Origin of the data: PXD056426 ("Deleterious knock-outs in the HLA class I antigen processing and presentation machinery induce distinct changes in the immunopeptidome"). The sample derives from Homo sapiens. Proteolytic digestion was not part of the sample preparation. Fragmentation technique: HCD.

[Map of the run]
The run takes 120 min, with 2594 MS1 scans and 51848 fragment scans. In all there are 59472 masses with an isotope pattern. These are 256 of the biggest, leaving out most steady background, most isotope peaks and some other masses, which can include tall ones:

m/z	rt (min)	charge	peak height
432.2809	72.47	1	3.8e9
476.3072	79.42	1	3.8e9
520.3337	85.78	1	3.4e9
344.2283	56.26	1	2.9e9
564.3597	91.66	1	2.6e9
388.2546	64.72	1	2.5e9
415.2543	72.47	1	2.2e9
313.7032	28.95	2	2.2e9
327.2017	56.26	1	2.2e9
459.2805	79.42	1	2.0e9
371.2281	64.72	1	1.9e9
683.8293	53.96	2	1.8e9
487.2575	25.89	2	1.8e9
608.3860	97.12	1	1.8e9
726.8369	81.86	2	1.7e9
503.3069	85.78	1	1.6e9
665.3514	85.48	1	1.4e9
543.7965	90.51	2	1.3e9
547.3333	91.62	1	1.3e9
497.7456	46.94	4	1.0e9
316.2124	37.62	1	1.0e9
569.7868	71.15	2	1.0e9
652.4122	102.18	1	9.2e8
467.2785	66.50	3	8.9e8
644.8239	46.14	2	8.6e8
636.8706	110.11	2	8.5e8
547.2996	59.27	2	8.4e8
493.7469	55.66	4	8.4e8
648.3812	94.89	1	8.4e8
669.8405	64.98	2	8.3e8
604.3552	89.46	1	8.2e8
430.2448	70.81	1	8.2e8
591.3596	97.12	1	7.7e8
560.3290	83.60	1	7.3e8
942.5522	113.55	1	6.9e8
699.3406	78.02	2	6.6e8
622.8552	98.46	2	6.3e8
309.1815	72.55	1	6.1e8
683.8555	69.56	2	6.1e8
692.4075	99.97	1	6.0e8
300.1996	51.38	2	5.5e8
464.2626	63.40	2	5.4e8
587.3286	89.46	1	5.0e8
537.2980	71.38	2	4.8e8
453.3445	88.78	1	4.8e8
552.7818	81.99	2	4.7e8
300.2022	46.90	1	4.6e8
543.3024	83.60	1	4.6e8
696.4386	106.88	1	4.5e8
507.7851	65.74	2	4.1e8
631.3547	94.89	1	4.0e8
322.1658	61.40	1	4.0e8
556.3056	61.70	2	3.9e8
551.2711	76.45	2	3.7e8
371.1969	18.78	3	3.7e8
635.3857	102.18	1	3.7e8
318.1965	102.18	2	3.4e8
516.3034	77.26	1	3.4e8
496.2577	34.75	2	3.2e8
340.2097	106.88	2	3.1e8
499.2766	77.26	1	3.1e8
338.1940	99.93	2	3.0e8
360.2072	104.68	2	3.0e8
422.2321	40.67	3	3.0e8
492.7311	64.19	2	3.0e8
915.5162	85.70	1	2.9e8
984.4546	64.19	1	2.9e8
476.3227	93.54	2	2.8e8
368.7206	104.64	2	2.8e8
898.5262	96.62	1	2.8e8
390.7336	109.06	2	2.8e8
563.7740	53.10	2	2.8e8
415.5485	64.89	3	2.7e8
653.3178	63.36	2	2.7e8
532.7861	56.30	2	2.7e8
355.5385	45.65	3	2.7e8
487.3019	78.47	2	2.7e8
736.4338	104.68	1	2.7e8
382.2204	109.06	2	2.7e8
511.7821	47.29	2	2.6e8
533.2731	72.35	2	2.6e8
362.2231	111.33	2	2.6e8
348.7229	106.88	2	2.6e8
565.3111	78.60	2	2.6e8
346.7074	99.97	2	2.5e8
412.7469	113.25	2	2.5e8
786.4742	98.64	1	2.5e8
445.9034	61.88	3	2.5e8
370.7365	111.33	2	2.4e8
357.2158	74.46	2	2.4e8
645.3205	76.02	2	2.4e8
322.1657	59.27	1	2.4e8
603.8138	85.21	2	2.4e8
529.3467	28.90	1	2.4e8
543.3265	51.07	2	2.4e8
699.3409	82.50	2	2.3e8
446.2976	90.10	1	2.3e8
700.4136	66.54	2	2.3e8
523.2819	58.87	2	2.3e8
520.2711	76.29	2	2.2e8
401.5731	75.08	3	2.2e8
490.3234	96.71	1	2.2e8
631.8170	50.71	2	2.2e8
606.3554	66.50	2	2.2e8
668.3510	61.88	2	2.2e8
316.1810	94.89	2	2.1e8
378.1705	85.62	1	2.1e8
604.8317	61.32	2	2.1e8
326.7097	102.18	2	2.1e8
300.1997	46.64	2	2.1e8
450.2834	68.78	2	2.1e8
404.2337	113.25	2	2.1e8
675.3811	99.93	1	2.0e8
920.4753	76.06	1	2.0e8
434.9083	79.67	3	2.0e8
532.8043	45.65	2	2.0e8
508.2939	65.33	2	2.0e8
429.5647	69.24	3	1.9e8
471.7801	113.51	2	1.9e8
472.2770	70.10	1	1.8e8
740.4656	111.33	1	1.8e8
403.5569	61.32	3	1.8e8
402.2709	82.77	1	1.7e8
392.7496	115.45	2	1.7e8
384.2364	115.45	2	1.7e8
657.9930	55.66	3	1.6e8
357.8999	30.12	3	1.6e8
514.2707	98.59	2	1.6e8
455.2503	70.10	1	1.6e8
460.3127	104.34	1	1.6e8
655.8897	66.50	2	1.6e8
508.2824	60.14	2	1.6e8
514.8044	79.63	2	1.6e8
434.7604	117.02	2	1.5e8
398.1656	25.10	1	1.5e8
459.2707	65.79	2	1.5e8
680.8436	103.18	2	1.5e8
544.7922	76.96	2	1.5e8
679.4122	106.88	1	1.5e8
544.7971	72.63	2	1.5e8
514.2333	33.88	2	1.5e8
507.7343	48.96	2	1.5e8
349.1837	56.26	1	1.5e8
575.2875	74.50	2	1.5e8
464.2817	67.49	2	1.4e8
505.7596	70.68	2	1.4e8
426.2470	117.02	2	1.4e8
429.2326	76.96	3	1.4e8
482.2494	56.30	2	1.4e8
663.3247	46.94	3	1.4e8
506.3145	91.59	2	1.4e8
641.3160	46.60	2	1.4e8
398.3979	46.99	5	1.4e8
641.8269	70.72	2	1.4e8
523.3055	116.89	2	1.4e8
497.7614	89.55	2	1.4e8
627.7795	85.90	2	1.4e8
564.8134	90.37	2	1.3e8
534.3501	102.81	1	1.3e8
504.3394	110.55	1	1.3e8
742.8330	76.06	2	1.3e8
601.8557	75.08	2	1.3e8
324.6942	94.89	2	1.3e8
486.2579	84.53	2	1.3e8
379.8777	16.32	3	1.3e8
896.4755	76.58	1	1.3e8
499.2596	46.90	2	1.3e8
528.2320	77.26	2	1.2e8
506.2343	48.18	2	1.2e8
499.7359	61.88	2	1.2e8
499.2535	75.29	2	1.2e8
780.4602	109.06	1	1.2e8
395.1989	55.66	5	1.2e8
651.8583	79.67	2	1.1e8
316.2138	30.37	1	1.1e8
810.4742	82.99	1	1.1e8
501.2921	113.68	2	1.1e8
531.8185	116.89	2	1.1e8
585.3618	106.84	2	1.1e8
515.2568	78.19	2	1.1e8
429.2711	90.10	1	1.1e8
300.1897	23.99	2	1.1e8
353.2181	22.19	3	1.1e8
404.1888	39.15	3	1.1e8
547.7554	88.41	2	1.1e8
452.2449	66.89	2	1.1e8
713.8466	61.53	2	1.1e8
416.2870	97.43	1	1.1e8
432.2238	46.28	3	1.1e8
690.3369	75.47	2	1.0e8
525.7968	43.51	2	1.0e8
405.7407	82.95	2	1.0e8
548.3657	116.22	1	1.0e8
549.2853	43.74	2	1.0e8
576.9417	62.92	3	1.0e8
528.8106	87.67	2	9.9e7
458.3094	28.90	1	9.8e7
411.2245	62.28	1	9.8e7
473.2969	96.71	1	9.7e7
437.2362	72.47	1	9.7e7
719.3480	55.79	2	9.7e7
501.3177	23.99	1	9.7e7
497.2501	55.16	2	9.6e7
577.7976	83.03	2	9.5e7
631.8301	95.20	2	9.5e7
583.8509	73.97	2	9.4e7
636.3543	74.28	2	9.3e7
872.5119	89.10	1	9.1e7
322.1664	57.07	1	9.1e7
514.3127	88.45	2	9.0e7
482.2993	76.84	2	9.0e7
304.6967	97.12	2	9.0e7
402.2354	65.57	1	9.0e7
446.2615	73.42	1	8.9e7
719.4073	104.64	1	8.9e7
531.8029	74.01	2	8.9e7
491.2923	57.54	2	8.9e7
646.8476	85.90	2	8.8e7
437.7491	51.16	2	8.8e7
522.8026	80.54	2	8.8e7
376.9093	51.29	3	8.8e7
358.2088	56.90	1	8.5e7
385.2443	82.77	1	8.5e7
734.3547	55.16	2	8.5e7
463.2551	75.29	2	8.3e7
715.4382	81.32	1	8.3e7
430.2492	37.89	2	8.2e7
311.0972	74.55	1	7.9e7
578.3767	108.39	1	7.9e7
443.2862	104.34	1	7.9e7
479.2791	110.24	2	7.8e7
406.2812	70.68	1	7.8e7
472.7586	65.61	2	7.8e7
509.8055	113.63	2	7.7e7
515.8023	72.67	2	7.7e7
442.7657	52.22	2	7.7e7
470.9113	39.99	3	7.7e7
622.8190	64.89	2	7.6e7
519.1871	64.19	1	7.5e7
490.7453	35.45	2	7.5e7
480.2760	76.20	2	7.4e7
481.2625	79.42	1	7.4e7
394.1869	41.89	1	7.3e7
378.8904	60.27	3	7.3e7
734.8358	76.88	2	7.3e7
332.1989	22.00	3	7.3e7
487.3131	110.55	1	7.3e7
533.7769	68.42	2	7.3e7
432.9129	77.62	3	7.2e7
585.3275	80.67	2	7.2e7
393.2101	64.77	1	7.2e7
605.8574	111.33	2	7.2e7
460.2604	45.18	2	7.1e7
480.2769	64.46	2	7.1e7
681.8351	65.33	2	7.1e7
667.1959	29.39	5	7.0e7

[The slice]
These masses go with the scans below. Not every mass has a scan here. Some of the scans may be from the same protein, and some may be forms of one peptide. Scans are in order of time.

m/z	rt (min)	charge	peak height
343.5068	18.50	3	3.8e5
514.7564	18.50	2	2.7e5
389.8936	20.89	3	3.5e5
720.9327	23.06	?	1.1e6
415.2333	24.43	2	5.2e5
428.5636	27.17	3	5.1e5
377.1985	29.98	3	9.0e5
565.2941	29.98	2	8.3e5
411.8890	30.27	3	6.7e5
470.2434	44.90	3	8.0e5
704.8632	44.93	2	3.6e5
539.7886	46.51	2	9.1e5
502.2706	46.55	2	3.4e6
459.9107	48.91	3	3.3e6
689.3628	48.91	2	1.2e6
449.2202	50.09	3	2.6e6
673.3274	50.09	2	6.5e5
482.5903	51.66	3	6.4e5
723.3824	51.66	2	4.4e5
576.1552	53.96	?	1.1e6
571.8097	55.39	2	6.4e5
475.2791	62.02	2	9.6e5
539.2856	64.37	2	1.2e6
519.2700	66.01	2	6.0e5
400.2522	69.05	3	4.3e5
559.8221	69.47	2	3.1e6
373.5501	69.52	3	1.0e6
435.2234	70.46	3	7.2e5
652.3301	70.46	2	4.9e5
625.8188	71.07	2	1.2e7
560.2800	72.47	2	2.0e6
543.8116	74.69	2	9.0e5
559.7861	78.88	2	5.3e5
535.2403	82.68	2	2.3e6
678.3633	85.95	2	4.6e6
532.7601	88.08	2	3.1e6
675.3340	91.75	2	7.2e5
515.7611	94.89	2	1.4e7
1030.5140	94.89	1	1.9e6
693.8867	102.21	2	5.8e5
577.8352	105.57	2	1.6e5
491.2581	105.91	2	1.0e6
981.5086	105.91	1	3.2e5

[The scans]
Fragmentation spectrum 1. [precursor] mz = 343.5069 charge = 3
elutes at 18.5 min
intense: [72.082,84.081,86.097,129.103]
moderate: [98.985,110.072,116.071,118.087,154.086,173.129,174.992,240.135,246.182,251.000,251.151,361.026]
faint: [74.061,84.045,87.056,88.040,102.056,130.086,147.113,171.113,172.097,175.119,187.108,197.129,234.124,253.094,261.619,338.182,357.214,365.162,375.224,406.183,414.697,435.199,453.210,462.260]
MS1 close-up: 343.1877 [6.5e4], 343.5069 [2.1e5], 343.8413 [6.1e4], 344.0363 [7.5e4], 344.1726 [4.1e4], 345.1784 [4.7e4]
Peak identities:
- imm. V, 72.082
- imm. K-NH3, 84.081
- imm. L/I, 86.097
- a2, 173.129
- imm. H, 110.072
- y2, 246.182
- y1, 118.087
- imm. E, 102.056
- imm. E-H2O, 84.045
- imm. D, 88.040
- y3-H2O, 357.214
- imm. N, 87.056
- y7-NH3^2+, 406.183
- y7^2+, 414.697
- b4, 453.210
- b4-H2O, 435.199
- b3, 338.182
- y4, 462.260
- y3, 375.224
Top candidate: SLHDNSEKV (secure)
From: Condensin-2 complex subunit G2 (NCAPG2, Q86XI2)

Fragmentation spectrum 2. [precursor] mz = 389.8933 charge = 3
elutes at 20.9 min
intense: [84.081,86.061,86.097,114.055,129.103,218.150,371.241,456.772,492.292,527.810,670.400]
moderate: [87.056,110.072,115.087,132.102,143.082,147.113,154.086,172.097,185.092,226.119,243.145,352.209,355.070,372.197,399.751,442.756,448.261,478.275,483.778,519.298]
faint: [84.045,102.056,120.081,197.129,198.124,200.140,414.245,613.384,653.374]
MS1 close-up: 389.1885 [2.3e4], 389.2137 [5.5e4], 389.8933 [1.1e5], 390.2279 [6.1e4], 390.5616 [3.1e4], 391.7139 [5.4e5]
Peak identities:
- y10^2+, 527.810
- b1, 114.055
- y9^2+, 492.292
- imm. K-NH3, 84.081
- y6, 670.400
- a1, 86.061
- y8^2+, 456.772
- y3, 371.241
- int. AA-CO, 115.087
- y7^2+, 399.751
- b2, 185.092
- int. AA, 143.082
- y10^3+, 352.209
- y10-NH3^2+, 519.298
- y8-NH3^2+, 448.261
- y9-NH3^2+, 483.778
- imm. N, 87.056
- int. NK, 243.145
- y5, 613.384
- y6-NH3, 653.374
Top candidate: (ac)-AAANKGNKPRV (secure)
From: Adipose-secreted signaling protein (ADISSP, Q9GZN8)

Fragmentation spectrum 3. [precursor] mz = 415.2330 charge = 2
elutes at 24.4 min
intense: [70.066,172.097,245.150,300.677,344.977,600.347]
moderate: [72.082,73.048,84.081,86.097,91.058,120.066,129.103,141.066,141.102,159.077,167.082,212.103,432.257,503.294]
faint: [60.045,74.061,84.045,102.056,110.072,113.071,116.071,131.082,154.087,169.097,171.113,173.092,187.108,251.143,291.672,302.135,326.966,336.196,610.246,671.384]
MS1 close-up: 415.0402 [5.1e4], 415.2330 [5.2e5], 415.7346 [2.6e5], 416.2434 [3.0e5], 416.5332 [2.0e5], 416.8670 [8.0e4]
Peak identities:
- y6^2+, 300.677
- y6, 600.347
- imm. P, 70.066
- y5, 503.294
- b3-H2O, 212.103
- imm. V, 72.082
- b2-H2O, 141.066
- b2, 159.077
- y4, 432.257
- int. AP-CO, 141.102
- a2, 131.082
- int. AP, 169.097
- y7, 671.384
- y7^2+, 336.196
- y6-H2O^2+, 291.672
- imm. S, 60.045
- y2-H2O, 171.113
Top candidate: ASAPASRAV (secure)
From: AT-rich interactive domain-containing protein 2 (ARID2, Q68CP9)

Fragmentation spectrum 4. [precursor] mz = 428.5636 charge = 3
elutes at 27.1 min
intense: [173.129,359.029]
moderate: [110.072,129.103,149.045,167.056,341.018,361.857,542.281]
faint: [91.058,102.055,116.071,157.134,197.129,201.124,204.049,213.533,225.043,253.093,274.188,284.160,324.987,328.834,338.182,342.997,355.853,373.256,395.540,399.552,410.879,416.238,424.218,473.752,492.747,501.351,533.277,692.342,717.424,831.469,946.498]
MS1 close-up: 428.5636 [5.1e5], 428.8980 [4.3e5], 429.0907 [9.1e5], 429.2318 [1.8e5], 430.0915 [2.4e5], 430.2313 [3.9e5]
Relative to scan 1, the neutral mass is about 255.17 Da heavier. The peaks in common include scan 1's b3. Moved by the same mass, divided by the ion's charge: that scan's y1 to 373.256 (y3 here), y2 to 501.351 (y4 here), y4 to 717.424 (y6 here), y7^2+ to 542.281 (y9^2+ here).
Peak identities:
- a2, 173.129
- imm. H, 110.072
- y9^2+, 542.281
- y9^3+, 361.857
- y3, 373.256
- y4, 501.351
- y8^2+, 473.752
- imm. E, 102.055
- y2, 274.188
- y8, 946.498
- y7, 831.469
- b2, 201.124
- y10^3+, 399.552
- y9-H2O^2+, 533.277
- y6, 717.424
- y7^2+, 416.238
- b3, 338.182
Top candidate: SLHDNSEKVRV (secure)
From: Condensin-2 complex subunit G2 (NCAPG2, Q86XI2)

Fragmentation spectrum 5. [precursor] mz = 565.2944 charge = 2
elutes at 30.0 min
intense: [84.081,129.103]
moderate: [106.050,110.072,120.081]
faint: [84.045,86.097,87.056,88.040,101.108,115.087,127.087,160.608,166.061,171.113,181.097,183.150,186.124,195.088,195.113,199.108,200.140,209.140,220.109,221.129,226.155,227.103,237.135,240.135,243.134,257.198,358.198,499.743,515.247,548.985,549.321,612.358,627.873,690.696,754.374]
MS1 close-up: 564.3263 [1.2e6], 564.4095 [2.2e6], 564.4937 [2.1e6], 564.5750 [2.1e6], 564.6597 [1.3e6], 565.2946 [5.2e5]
Peak identities:
- imm. K-NH3, 84.081
- y3, 358.198
- b2-H2O, 240.135
- imm. E-H2O, 84.045
- imm. L/I, 86.097
- a1, 101.108
- b5, 515.247
- b9^2+, 499.743
- y2-H2O, 243.134
- b7-H2O, 754.374
Top candidate: KEAEGKEPEL (probable)
From: IQ calmodulin-binding motif-containing protein 1 (IQCB1, Q15051)

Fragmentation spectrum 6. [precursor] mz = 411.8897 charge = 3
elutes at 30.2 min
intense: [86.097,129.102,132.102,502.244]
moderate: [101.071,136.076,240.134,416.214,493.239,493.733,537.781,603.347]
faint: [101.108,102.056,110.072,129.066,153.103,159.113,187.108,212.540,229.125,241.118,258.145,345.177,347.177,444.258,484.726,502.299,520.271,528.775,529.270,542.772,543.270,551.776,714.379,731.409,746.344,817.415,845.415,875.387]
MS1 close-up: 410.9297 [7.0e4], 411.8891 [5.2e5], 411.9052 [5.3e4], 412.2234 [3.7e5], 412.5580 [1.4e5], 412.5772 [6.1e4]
Peak identities:
- imm. L/I, 86.097
- y1, 132.102
- b9^2+, 502.244
- y5, 603.347
- b9-NH3^2+, 493.733
- b9-H2O^2+, 493.239
- b4, 416.214
- b2-H2O, 240.134
- imm. Q, 101.071
- b2, 258.145
- y6-NH3, 714.379
- b10^2+, 551.776
- b3, 345.177
- b10-NH3^2+, 543.270
- y4, 502.299
- a1, 101.108
- b2-NH3, 241.118
- imm. E, 102.056
- y6, 731.409
- b10-H2O^2+, 542.772
Top candidate: KESASQTRDVL (secure)
From: Cytokine receptor-like factor 3 (CRLF3, Q8IUI8)

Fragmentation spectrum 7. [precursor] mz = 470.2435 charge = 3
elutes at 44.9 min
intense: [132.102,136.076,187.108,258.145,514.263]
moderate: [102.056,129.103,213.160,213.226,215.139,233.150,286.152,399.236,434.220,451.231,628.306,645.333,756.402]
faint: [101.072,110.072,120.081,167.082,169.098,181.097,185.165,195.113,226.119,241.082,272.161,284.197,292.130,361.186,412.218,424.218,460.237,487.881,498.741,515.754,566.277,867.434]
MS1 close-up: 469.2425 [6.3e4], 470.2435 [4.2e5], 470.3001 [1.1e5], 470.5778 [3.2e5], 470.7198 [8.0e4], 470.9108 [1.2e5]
Peak identities:
- y1, 132.102
- imm. Y, 136.076
- b4, 514.263
- b5, 628.306
- imm. E, 102.056
- y2, 233.150
- y2-H2O, 215.139
- b7-H2O^2+, 451.231
- b2, 286.152
- b3, 399.236
- b6, 756.402
- int. YQ, 292.130
- imm. Q, 101.072
- b7^2+, 460.237
- b8-NH3^2+, 515.754
Top candidate: RELDNKYQETL (secure)
From: Inhibitor of growth protein 2 (ING2, Q9H160)

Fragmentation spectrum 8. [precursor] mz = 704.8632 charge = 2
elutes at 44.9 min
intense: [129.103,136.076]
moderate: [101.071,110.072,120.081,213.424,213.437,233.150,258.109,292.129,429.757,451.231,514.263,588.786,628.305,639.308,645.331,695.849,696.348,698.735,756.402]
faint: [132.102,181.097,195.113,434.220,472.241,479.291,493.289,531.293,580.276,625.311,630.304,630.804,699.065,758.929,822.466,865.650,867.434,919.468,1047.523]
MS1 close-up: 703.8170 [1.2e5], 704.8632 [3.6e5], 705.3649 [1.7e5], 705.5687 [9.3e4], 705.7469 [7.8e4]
Same neutral mass as scan 7, in a different charge state and at about the same time. The peaks in common include that scan's b4, b5, b6, y1 and y2.
Peak identities:
- imm. Y, 136.076
- b4, 514.263
- b6, 756.402
- b7-H2O^2+, 451.231
- y2, 233.150
- b9^2+, 588.786
- b5, 628.305
- b10^2+, 639.308
- int. QE, 258.109
- int. YQ, 292.129
- prec-NH3^2+, 696.348
- imm. Q, 101.071
- prec-H2O^2+, 695.849
- b10-H2O^2+ M+1, 630.804
- y4-H2O, 472.241
- y1, 132.102
- b10-H2O^2+, 630.304
- b8, 1047.523
- b9-NH3^2+, 580.276
- b7, 919.468
Top candidate: RELDNKYQETL (secure)
From: Inhibitor of growth protein 2 (ING2, Q9H160)

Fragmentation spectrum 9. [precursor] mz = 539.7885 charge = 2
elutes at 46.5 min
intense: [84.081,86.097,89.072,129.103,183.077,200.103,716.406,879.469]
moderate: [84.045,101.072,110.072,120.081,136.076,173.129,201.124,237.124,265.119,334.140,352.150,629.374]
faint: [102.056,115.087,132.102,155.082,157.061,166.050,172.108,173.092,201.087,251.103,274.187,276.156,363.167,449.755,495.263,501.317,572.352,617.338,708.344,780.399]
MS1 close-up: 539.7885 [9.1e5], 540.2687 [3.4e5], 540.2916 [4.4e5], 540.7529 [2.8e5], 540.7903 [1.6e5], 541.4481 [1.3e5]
Peak identities:
- b2, 200.103
- y8, 879.469
- y7, 716.406
- b2-NH3, 183.077
- imm. Y, 136.076
- y6, 629.374
- imm. Q-NH3, 84.045
- imm. Q, 101.072
- y9-H2O^2+, 495.263
- a2, 172.108
- y2, 274.187
- b3, 363.167
- y4, 501.317
- y5, 572.352
- int. YS, 251.103
Top candidate: AQYSGAQVRV (secure)
From: Elongation factor 1-gamma (EEF1G, P26641)

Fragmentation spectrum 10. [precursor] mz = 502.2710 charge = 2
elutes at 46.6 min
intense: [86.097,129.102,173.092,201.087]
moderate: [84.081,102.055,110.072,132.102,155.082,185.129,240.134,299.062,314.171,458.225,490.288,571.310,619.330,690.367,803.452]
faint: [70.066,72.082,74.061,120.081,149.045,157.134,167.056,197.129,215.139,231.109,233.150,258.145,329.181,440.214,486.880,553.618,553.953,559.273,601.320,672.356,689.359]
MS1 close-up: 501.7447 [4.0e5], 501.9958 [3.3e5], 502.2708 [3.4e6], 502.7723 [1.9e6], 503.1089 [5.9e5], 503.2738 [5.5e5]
Peak identities:
- imm. L/I, 86.097
- b2, 201.087
- a2, 173.092
- y6, 690.367
- imm. E, 102.055
- y1, 132.102
- int. EK-H2O, 240.134
- y4, 490.288
- imm. K-NH3, 84.081
- b3, 314.171
- int. AEKE, 458.225
- y5, 619.330
- y7, 803.452
- int. IA, 185.129
- y6-H2O, 672.356
- int. IA-CO, 157.134
- int. EK, 258.145
- int. AEK, 329.181
- y2, 233.150
- y2-H2O, 215.139
- imm. T, 74.061
- y5-H2O, 601.320
Top candidate: AEIAEKETL (secure)
From: Dynein axonemal heavy chain 14 (DNAH14, Q0VDD8)

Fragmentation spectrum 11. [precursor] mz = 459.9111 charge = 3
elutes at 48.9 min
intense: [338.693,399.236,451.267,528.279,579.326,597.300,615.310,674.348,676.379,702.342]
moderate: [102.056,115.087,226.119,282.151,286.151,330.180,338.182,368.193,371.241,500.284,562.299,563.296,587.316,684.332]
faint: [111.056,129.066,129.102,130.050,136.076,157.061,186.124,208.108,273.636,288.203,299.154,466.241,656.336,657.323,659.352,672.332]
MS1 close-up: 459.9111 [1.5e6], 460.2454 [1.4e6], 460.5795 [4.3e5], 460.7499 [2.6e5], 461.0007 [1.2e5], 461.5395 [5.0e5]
Peak identities:
- y5, 676.379
- y5^2+, 338.693
- y4, 579.326
- b5-H2O, 597.300
- b4, 528.279
- y3, 451.267
- b3, 399.236
- b6, 702.342
- a6, 674.348
- b5, 615.310
- imm. E, 102.056
- int. PQ, 226.119
- b6-H2O, 684.332
- y5-NH3^2+, 330.180
- b2, 286.151
- y4-NH3, 562.299
- a3, 371.241
- a5, 587.316
- a4, 500.284
- y5-NH3, 659.352
- y2, 288.203
- b5-H2O^2+, 299.154
- imm. Y, 136.076
Top candidate: REIESSPQYRL (secure)
From: Ataxin-2-like protein (ATXN2L, Q8WWM7)

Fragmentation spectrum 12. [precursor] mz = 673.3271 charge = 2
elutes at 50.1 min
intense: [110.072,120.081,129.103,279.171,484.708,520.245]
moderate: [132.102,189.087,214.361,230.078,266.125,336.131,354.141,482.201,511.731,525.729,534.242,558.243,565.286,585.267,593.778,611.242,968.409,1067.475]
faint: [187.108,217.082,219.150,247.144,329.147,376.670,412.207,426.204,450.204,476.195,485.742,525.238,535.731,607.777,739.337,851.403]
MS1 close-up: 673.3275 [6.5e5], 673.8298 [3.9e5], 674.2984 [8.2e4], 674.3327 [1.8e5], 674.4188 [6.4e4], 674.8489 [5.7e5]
Peak identities:
- imm. F, 120.081
- y2, 279.171
- b8^2+, 484.708
- imm. H, 110.072
- b3, 354.141
- b9, 1067.475
- b5, 611.242
- b9^2+, 534.242
- b4, 482.201
- b8, 968.409
- y9^2+, 565.286
- b3-H2O, 336.131
- b9-NH3^2+, 525.729
- int. HQ, 266.125
- a2, 189.087
- y1, 132.102
- int. ND, 230.078
- b8-NH3^2+, 476.195
- b2, 217.082
- int. NDV, 329.147
- int. VF, 247.144
- b6, 739.337
- b9-H2O^2+, 525.238
- int. VF-CO, 219.150
- b10^2+, 607.777
Top candidate: SEHQEKNDVFL (secure)
From: Zinc finger protein 770 (ZNF770, Q6IQ21)

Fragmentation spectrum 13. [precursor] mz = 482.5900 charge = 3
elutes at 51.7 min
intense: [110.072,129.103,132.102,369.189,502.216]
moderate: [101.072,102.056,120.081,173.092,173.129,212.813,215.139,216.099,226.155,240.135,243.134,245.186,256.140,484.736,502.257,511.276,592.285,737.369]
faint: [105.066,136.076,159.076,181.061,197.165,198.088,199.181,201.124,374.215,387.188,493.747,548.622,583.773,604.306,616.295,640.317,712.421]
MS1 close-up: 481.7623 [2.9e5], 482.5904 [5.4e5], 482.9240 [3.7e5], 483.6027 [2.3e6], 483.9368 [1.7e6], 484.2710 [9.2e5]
Peak identities:
- y1, 132.102
- b4, 502.216
- imm. Q, 101.072
- b11-H2O^2+, 592.285
- b2-H2O, 240.135
- imm. E, 102.056
- b9-H2O^2+, 484.736
- y2, 245.186
- b9^2+, 493.747
- b3, 387.188
Top candidate: KEEDPKTASQSLL (probable)
From: DNA-binding protein SATB1 (SATB1, Q01826)

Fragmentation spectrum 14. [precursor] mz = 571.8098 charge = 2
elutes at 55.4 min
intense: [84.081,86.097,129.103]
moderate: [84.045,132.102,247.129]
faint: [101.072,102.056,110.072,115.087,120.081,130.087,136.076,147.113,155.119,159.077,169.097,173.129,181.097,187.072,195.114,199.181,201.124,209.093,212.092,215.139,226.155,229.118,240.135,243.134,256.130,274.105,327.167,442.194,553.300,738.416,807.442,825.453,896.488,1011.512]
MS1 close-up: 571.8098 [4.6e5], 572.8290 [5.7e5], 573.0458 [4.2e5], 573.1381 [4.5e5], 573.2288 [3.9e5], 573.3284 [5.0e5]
Peak identities:
- imm. L/I, 86.097
- imm. K-NH3, 84.081
- y1, 132.102
- y2, 247.129
- imm. E-H2O, 84.045
- b2-H2O, 240.135
- imm. Q, 101.072
- int. PASAD, 442.194
- imm. E, 102.056
- b10, 1011.512
- y2-H2O, 229.118
- b7, 738.416
- b5-NH3, 553.300
- int. SAD, 274.105
- int. PAS, 256.130
- int. APAS, 327.167
- b8, 825.453
- b9, 896.488
- b8-H2O, 807.442
Top candidate: KEIQAPASADI (probable)
From: U3 small nucleolar RNA-interacting protein 2 (RRP9, O43818)

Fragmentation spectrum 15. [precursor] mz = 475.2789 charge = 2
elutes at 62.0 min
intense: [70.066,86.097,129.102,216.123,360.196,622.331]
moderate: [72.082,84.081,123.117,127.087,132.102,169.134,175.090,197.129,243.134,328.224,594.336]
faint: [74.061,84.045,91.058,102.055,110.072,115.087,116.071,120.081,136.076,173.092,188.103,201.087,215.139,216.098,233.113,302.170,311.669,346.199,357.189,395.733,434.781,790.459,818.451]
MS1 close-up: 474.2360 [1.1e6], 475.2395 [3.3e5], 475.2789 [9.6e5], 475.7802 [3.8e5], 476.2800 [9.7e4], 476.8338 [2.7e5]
Peak identities:
- imm. P, 70.066
- imm. L/I, 86.097
- b6, 622.331
- b7^2+, 360.196
- y1, 132.102
- imm. V, 72.082
- int. PV-CO, 169.134
- int. PV, 197.129
- a6, 594.336
- y3, 328.224
- imm. E, 102.055
- b3, 357.189
- imm. E-H2O, 84.045
- b8, 818.451
- b6^2+, 311.669
- a8, 790.459
- a2, 173.092
- b2, 201.087
Top candidate: AERPPAPVL (secure)
From: Ubiquitin carboxyl-terminal hydrolase 42 (USP42, Q9H9J4)

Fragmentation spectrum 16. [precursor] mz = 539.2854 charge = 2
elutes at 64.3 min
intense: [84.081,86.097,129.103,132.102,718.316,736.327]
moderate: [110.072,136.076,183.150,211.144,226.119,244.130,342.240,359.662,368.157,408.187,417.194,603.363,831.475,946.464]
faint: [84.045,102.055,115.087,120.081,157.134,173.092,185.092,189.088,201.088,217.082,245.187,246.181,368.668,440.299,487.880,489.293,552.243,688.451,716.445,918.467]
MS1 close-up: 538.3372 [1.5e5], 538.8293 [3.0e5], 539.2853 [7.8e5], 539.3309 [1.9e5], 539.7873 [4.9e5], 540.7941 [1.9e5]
Peak identities:
- imm. L/I, 86.097
- b7-H2O, 718.316
- y1, 132.102
- b7, 736.327
- b8^2+, 417.194
- int. PL-CO, 183.150
- b3, 368.157
- imm. H, 110.072
- int. PL, 211.144
- y3, 342.240
- b9, 946.464
- b8-H2O^2+, 408.187
- b7-H2O^2+, 359.662
- imm. E-H2O, 84.045
- imm. E, 102.055
- b7^2+, 368.668
- b5, 552.243
- y2, 245.187
- int. PS, 185.092
- a9, 918.467
Top candidate: TEHPSPSPLL (secure)
From: Heterogeneous nuclear ribonucleoproteins C1/C2 (HNRNPC, P07910)
Another precursor seems to contribute: RLAVYIDKV (2+), giving y2 246.181, b4 440.299, b5 603.363, b6 716.445, b7 831.475

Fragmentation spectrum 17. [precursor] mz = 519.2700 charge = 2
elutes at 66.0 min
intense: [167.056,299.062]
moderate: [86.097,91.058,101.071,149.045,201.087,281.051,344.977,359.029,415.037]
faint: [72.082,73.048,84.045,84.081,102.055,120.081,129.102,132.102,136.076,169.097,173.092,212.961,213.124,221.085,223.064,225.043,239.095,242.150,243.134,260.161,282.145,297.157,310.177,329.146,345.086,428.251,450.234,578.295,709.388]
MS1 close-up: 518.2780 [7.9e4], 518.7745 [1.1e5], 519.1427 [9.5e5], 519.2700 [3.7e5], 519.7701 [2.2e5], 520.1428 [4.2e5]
Peak identities:
- imm. Q, 101.071
- imm. L/I, 86.097
- b2, 201.087
- y7, 709.388
- imm. E-H2O, 84.045
- y1, 132.102
- a2, 173.092
- y2-H2O, 242.150
- y2-NH3, 243.134
- y4, 428.251
- b3, 329.146
- imm. E, 102.055
- y2, 260.161
Top candidate: AEQPPSPAQL (secure)
From: DNA-binding protein SATB1 (SATB1, Q01826)

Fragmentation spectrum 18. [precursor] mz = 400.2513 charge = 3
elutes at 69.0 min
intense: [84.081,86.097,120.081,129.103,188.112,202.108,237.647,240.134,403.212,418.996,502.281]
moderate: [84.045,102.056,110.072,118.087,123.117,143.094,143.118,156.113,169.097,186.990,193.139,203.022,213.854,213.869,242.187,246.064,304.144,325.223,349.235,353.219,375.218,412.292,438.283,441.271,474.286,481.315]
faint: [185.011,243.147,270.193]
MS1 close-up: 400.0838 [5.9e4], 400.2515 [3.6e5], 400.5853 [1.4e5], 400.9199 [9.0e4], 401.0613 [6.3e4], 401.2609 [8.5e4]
Peak identities:
- imm. L/I, 86.097
- b3, 403.212
- imm. K-NH3, 84.081
- b3^2+, 202.108
- b4, 502.281
- int. PAA, 240.134
- a3, 375.218
- int. PAAL, 353.219
- b2, 304.144
- y7^2+, 349.235
- b4-CH4SO, 438.283
- y1, 118.087
- int. ALKV, 412.292
- int. PAALK, 481.315
- a4, 474.286
Top candidate: RM(ox)VVPAALKVV (probable)
From: Large ribosomal subunit protein uL13 (RPL13A, P40429) (or a close relative)

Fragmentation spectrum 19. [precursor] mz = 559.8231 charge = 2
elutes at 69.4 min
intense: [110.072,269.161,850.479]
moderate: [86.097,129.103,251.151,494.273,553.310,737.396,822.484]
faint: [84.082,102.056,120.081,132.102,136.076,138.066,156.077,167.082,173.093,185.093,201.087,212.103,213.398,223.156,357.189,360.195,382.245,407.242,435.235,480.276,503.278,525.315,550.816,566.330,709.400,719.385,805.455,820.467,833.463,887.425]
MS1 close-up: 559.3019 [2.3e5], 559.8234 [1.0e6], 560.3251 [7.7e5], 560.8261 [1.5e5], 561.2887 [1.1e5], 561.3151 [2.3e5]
Peak identities:
- imm. H, 110.072
- y2, 269.161
- b8, 850.479
- imm. L/I, 86.097
- a8, 822.484
- b5, 553.310
- b7, 737.396
- b9^2+, 494.273
- y2-H2O, 251.151
- y5, 566.330
- a5, 525.315
- b7-H2O, 719.385
- y1, 132.102
- b7-H2O^2+, 360.195
- int. EA, 201.087
- prec-H2O^2+, 550.816
- y3, 382.245
- int. PS, 185.093
- imm. E, 102.056
- int. EA-CO, 173.093
- int. PS-H2O, 167.082
- int. PSLH, 435.235
- a7, 709.400
- b3, 357.189
Top candidate: REAPVPSLHL (secure)
From: Adipose-secreted signaling protein (ADISSP, Q9GZN8)

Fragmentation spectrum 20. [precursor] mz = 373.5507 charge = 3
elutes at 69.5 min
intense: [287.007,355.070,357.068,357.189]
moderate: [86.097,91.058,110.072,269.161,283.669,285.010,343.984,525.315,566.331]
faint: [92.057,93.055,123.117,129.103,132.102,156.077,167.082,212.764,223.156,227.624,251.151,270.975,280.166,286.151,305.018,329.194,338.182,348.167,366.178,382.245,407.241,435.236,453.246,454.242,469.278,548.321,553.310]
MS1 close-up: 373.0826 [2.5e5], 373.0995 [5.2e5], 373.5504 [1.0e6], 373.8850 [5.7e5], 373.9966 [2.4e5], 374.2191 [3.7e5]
The same neutral mass as scan 19, in a different charge state and at about the same time. The peaks in common include that scan's b3, b5, y1, y2, y3 and y5.
Peak identities:
- b3, 357.189
- y2, 269.161
- imm. H, 110.072
- y5, 566.331
- y5^2+, 283.669
- a5, 525.315
- imm. L/I, 86.097
- a3, 329.194
- b4, 454.242
- int. PSLH, 435.236
- y2-H2O, 251.151
- b5, 553.310
- b2, 286.151
- y4, 469.278
- b4^2+, 227.624
- y3, 382.245
- y1, 132.102
- int. SLH, 338.182
- y5-H2O, 548.321
Top candidate: REAPVPSLHL (secure)
From: Adipose-secreted signaling protein (ADISSP, Q9GZN8)

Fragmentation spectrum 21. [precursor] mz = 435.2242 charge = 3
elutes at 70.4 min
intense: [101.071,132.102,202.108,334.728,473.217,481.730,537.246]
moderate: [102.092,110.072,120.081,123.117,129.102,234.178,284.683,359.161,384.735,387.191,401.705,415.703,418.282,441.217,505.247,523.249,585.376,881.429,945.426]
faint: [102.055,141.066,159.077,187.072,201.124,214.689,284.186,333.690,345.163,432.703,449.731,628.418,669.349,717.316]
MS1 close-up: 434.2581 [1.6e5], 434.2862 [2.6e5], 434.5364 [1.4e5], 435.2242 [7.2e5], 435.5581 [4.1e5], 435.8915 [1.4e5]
Peak identities:
- y1, 132.102
- b7^2+, 473.217
- b8^2+, 537.246
- imm. Q, 101.071
- b7, 945.426
- imm. F, 120.081
- imm. H, 110.072
- b5^2+, 359.161
- b7-CH4SO, 881.429
- b6^2+, 415.703
- imm. E, 102.055
- b5, 717.316
Top candidate: M(ox)EHRFIDQVL (secure)
From: Protein prenyltransferase alpha subunit repeat-containing protein 1 (PTAR1, Q7Z6K3)

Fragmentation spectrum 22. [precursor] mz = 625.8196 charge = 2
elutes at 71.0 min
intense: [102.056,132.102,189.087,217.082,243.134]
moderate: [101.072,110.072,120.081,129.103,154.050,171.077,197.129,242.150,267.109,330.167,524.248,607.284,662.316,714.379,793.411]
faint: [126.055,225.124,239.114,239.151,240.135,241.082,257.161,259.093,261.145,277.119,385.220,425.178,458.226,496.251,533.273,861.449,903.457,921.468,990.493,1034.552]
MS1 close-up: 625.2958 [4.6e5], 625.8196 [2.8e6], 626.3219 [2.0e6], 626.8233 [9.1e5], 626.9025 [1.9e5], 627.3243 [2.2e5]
Peak identities:
- b2, 217.082
- y2-H2O, 243.134
- a2, 189.087
- y1, 132.102
- imm. E, 102.056
- imm. F, 120.081
- int. IQ, 242.150
- y6, 793.411
- b3, 330.167
- imm. Q, 101.072
- b6, 714.379
- int. KQFE, 533.273
- y7-H2O, 903.457
- y2, 261.145
- int. EE, 259.093
- int. EE-H2O, 241.082
- int. FE, 277.119
- y7, 921.468
- int. QK, 257.161
- b8, 990.493
- b4, 458.226
- b7, 861.449
- y8, 1034.552
- int. QKQ, 385.220
Top candidate: SEIQKQFEEL (secure)
From: Condensin-2 complex subunit G2 (NCAPG2, Q86XI2)

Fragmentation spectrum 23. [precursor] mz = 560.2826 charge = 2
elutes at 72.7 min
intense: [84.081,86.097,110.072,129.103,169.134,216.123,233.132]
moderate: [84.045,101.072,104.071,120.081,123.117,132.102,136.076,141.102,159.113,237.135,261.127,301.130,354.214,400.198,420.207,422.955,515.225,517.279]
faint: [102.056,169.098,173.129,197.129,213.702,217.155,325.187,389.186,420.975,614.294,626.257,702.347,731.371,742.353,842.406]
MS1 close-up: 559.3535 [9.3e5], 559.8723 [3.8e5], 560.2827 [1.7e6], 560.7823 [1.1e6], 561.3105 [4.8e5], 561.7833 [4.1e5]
Peak identities:
- a2, 233.132
- imm. H, 110.072
- imm. L/I, 86.097
- y3, 354.214
- imm. Q, 101.072
- b2, 261.127
- imm. Y, 136.076
- imm. Q-NH3, 84.045
- int. VYH, 400.198
- int. DVYH, 515.225
- y4, 517.279
- y2, 217.155
- b3, 389.186
- y6, 731.371
- b6-CH4SO, 702.347
- b2-CH4SO, 197.129
- b3-CH4SO, 325.187
- y7-NH3, 842.406
Top candidate: M(ox)LQDVYHVV (secure)
From: DNA-binding protein SATB1 (SATB1, Q01826) (or a close relative)

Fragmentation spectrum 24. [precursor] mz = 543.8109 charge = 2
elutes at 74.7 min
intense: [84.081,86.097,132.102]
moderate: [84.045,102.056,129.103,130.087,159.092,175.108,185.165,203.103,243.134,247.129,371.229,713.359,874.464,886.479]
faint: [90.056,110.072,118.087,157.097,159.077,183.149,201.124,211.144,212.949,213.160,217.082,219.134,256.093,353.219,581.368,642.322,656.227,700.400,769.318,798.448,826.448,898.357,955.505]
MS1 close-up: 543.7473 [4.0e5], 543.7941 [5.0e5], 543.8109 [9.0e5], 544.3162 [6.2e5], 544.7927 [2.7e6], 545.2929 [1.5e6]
Peak identities:
- imm. L/I, 86.097
- y1, 132.102
- imm. K-NH3, 84.081
- y2, 247.129
- imm. E, 102.056
- b3, 371.229
- imm. E-H2O, 84.045
- b5, 581.368
- b9, 955.505
- b3-H2O, 353.219
Top candidate: KELPITGTDL (probable)
From: Hippocampus abundant transcript 1 protein (MFSD14A, Q96MC6)

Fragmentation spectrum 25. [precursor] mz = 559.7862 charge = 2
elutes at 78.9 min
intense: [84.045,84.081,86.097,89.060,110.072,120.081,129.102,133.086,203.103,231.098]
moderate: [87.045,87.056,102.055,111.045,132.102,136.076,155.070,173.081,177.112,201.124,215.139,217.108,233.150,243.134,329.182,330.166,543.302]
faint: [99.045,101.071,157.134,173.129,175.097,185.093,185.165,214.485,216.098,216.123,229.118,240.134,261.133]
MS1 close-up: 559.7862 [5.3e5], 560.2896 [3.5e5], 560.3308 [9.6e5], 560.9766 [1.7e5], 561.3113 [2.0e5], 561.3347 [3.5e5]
Peak identities:
- imm. L/I, 86.097
- b2, 231.098
- a2, 203.103
- imm. E-H2O, 84.045
- y1, 132.102
- b3, 330.166
- y2, 233.150
- imm. E, 102.055
- y3-H2O, 329.182
- y2-H2O, 215.139
- imm. N, 87.056
Top candidate: TEVLEEANTL (probable)
From: Non-structural maintenance of chromosomes element 4 homolog A (NSMCE4A, Q9NXX6)

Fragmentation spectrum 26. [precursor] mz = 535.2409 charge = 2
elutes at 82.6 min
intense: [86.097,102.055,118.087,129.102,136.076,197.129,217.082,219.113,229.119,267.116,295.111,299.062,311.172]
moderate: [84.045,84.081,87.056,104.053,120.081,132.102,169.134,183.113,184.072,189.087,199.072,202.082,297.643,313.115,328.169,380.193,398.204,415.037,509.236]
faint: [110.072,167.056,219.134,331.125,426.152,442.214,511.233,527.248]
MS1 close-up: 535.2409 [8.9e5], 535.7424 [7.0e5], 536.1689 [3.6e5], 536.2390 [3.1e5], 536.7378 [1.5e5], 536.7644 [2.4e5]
Peak identities:
- y1, 118.087
- a2, 267.116
- imm. E, 102.055
- b2, 295.111
- imm. Y, 136.076
- int. PVN, 311.172
- y2-H2O, 229.119
- imm. E-H2O, 84.045
- int. MPV, 328.169
- imm. M, 104.053
- int. PVNS, 398.204
- imm. N, 87.056
- int. NSE-H2O, 313.115
- b3, 426.152
- int. PVNSE, 527.248
- int. NSE, 331.125
- int. MPVN, 442.214
Top candidate: YMMPVNSEV (probable)
From: Kinetochore protein Nuf2 (NUF2, Q9BZD4)

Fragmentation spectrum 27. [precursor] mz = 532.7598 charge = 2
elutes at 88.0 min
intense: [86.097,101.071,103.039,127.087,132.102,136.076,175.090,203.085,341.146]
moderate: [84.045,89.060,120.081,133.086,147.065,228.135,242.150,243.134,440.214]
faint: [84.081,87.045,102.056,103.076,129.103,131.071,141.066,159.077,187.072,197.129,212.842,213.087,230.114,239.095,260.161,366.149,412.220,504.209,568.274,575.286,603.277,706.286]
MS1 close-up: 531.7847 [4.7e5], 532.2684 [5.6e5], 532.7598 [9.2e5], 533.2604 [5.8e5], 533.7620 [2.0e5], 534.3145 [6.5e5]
Peak identities:
- imm. Y, 136.076
- imm. L/I, 86.097
- int. PDQ, 341.146
- y1, 132.102
- a2, 175.090
- b2, 203.085
- imm. Q, 101.071
- imm. Q-NH3, 84.045
- y2-NH3, 243.134
- y2-H2O, 242.150
- int. PDQV, 440.214
- int. YPDQ, 504.209
- y2, 260.161
- b6, 706.286
- int. PDQVQ, 568.274
- b3, 366.149
Top candidate: AMYPDQVQL (secure)
From: F-box only protein 21 (FBXO21, O94952)

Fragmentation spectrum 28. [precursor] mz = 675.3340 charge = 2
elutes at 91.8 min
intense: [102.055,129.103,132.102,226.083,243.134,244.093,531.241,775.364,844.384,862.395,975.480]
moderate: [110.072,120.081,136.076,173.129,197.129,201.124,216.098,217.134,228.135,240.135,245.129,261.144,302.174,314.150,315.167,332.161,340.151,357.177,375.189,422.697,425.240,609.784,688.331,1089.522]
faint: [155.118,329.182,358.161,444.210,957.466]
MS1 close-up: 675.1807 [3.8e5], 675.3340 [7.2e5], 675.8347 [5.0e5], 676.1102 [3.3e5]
Peak identities:
- y2-H2O, 243.134
- b5, 531.241
- int. NE, 244.093
- b7, 775.364
- int. NE-H2O, 226.083
- b9, 975.480
- b8, 862.395
- y1, 132.102
- imm. E, 102.055
- b8-H2O, 844.384
- imm. F, 120.081
- int. NE-CO, 216.098
- y3-H2O, 357.177
- b10, 1089.522
- int. SL-CO, 173.129
- y3, 375.189
- b11^2+, 609.784
- int. SL, 201.124
- int. LN, 228.135
- int. PF-CO, 217.134
- int. PFSLNE, 688.331
- b2-H2O, 240.135
- int. PF, 245.129
- int. PFS, 332.161
- y2, 261.144
- int. SLN, 315.167
- b8-H2O^2+, 422.697
- int. PFS-H2O, 314.150
- y3-NH3, 358.161
- int. SLNE, 444.210
- b3, 329.182
- b9-H2O, 957.466
Top candidate: KEASDPFSLNEL (secure)
From: Condensin-2 complex subunit G2 (NCAPG2, Q86XI2)

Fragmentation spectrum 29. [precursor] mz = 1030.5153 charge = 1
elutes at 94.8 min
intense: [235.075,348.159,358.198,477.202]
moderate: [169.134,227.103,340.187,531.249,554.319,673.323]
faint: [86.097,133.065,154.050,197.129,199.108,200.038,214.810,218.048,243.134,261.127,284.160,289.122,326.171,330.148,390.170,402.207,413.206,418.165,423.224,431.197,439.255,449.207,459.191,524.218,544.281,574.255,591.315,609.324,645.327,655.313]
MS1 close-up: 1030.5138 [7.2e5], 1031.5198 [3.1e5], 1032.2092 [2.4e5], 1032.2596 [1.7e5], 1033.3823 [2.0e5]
Peak identities:
- y3, 358.198
- b4, 477.202
- b2, 235.075
- b3, 348.159
- int. EP, 227.103
- b6, 673.323
- y5, 554.319
- y3-H2O, 340.187
- int. PV-CO, 169.134
- a4, 449.207
- y2-H2O, 243.134
- int. PV, 197.129
- b5, 574.255
- b4-H2O, 459.191
- b6-CH4SO, 609.324
- b4-CH4SO, 413.206
- a6, 645.327
- int. M(ox)L, 261.127
- int. M(ox)LE, 390.170
- b6-H2O, 655.313
- int. EP-CO, 199.108
- imm. L/I, 86.097
- b3-CH4SO, 284.160
- y4-H2O, 439.255
- int. EPVP, 423.224
- int. EPV, 326.171
Top candidate: SM(ox)LEPVPEL (secure)
From: Ubiquitin conjugation factor E4 B (UBE4B, O95155)

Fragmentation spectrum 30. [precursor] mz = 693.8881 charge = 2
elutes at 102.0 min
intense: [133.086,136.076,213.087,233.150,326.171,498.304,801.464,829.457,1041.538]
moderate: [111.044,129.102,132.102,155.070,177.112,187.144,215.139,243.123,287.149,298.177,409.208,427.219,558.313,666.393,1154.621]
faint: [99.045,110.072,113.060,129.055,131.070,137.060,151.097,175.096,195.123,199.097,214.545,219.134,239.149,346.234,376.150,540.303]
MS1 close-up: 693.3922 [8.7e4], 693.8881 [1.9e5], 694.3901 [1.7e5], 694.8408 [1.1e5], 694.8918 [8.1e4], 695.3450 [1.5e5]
Peak identities:
- b7, 829.457
- int. DP, 213.087
- b4, 498.304
- b9, 1041.538
- y2, 233.150
- int. LDP, 326.171
- a7, 801.464
- imm. Y, 136.076
- b6, 666.393
- y5, 558.313
- int. PDIT, 427.219
- y2-H2O, 215.139
- b10, 1154.621
- y1, 132.102
- int. YPD, 376.150
- y3, 346.234
- y5-H2O, 540.303
Top candidate: RILDPAYPDITL (secure)
From: Ubiquitin conjugation factor E4 B (UBE4B, O95155)

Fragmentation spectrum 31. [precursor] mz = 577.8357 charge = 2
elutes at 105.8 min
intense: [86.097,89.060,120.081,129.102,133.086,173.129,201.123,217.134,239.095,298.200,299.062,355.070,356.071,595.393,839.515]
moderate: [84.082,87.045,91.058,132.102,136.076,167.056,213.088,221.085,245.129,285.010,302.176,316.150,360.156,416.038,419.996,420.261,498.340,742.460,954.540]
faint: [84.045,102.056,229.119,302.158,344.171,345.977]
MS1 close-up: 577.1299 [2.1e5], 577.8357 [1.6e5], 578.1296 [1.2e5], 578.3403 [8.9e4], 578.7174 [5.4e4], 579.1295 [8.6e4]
Peak identities:
- y5, 595.393
- a2, 173.129
- y7, 839.515
- imm. L/I, 86.097
- int. PF-CO, 217.134
- b2, 201.123
- imm. F, 120.081
- y5^2+, 298.200
- y1, 132.102
- y4, 498.340
- int. PF, 245.129
- int. DP, 213.088
- b3, 316.150
- y6, 742.460
- y7^2+, 420.261
- y8, 954.540
- int. DPF, 360.156
- int. LD, 229.119
Top candidate: SLDPFPPRIL (secure)
From: Ataxin-2-like protein (ATXN2L, Q8WWM7)

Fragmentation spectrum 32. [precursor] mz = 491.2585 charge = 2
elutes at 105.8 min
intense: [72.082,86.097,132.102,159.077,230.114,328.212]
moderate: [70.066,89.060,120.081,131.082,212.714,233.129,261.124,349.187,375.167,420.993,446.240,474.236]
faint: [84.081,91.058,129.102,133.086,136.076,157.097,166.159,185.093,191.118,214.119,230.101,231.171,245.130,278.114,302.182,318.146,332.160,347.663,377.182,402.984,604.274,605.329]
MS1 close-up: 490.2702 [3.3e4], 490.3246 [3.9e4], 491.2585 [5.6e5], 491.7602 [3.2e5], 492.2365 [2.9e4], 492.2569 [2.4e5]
Peak identities:
- imm. V, 72.082
- y1, 132.102
- imm. L/I, 86.097
- b3, 230.114
- b2, 159.077
- imm. F, 120.081
- a5, 446.240
- b5, 474.236
- int. PYGG, 375.167
- int. PY-CO, 233.129
- a2, 131.082
- imm. P, 70.066
- int. PY, 261.124
- a4, 349.187
- imm. Y, 136.076
- int. PYG, 318.146
- b4, 377.182
- int. GV-CO, 129.102
- int. GGV, 214.119
- y2, 231.171
- y6, 605.329
- int. YGG, 278.114
- int. GV, 157.097
- int. FP, 245.130
Top candidate: SAAFPYGGVL (secure)
From: E3 ubiquitin-protein ligase RFWD3 (RFWD3, Q6PCD5)

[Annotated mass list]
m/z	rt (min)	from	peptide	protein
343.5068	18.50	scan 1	SLHDNSEKV	NCAPG2
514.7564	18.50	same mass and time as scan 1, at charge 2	SLHDNSEKV	NCAPG2
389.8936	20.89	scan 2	(ac)-AAANKGNKPRV	ADISSP
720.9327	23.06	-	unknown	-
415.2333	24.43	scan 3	ASAPASRAV	ARID2
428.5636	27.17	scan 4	SLHDNSEKVRV	NCAPG2
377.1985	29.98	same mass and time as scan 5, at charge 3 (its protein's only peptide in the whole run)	KEAEGKEPEL	IQCB1 (rests on one peptide)
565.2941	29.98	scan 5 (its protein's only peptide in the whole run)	KEAEGKEPEL	IQCB1 (rests on one peptide)
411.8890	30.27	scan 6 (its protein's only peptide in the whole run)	KESASQTRDVL	CRLF3 (rests on one peptide)
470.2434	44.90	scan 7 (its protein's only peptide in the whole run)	RELDNKYQETL	ING2 (rests on one peptide)
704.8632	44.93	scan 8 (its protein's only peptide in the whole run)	RELDNKYQETL	ING2 (rests on one peptide)
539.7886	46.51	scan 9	AQYSGAQVRV	EEF1G
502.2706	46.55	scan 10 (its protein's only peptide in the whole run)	AEIAEKETL	DNAH14 (rests on one peptide)
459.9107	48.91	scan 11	REIESSPQYRL	ATXN2L
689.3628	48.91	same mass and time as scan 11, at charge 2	REIESSPQYRL	ATXN2L
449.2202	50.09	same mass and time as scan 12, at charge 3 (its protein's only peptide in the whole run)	SEHQEKNDVFL	ZNF770 (rests on one peptide)
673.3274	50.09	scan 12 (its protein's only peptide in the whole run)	SEHQEKNDVFL	ZNF770 (rests on one peptide)
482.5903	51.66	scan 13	KEEDPKTASQSLL	SATB1
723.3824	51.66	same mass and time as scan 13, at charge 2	KEEDPKTASQSLL	SATB1
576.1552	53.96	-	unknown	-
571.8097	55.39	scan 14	KEIQAPASADI	RRP9
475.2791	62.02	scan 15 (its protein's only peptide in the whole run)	AERPPAPVL	USP42 (rests on one peptide)
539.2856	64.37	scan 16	TEHPSPSPLL	HNRNPC
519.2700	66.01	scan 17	AEQPPSPAQL	SATB1
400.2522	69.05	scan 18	RM(ox)VVPAALKVV	RPL13A (or a close relative)
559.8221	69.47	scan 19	REAPVPSLHL	ADISSP
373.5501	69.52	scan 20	REAPVPSLHL	ADISSP
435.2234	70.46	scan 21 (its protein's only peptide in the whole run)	M(ox)EHRFIDQVL	PTAR1 (rests on one peptide)
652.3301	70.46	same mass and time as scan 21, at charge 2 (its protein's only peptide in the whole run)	M(ox)EHRFIDQVL	PTAR1 (rests on one peptide)
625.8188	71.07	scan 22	SEIQKQFEEL	NCAPG2
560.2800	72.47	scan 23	M(ox)LQDVYHVV	SATB1 (or a close relative)
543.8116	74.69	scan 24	KELPITGTDL	MFSD14A
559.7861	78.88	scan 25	TEVLEEANTL	NSMCE4A
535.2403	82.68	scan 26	YMMPVNSEV	NUF2
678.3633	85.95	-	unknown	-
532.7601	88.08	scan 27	AMYPDQVQL	FBXO21
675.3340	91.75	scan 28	KEASDPFSLNEL	NCAPG2
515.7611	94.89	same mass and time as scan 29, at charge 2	SM(ox)LEPVPEL	UBE4B
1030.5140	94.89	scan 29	SM(ox)LEPVPEL	UBE4B
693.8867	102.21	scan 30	RILDPAYPDITL	UBE4B
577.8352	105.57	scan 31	SLDPFPPRIL	ATXN2L
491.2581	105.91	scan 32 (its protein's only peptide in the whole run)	SAAFPYGGVL	RFWD3 (rests on one peptide)
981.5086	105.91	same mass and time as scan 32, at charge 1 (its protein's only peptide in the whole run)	SAAFPYGGVL	RFWD3 (rests on one peptide)

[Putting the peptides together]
- Scans 1, 4, 22 and 28: 4 peptides of Condensin-2 complex subunit G2 (NCAPG2, Q86XI2). These scans cover residues 27-38, 372-381 and 467-477 of its 1143 residues.
- Scans 2, 19 and 20: 2 peptides of Adipose-secreted signaling protein (ADISSP, Q9GZN8). These scans cover residues 2-12 and 81-90 of its 174 residues.
- Scans 11 and 31: 2 peptides of Ataxin-2-like protein (ATXN2L, Q8WWM7). These scans cover residues 301-311 and 563-572 of its 1075 residues.
- Scans 13, 17 and 23: 3 peptides of DNA-binding protein SATB1 (SATB1, Q01826). These scans cover residues 156-164, 279-288 and 411-423 of its 763 residues. 1 of the peptides could also come from a close relative.
- Scans 29 and 30: 2 peptides of Ubiquitin conjugation factor E4 B (UBE4B, O95155). These scans cover residues 856-867 and 1278-1286 of its 1302 residues.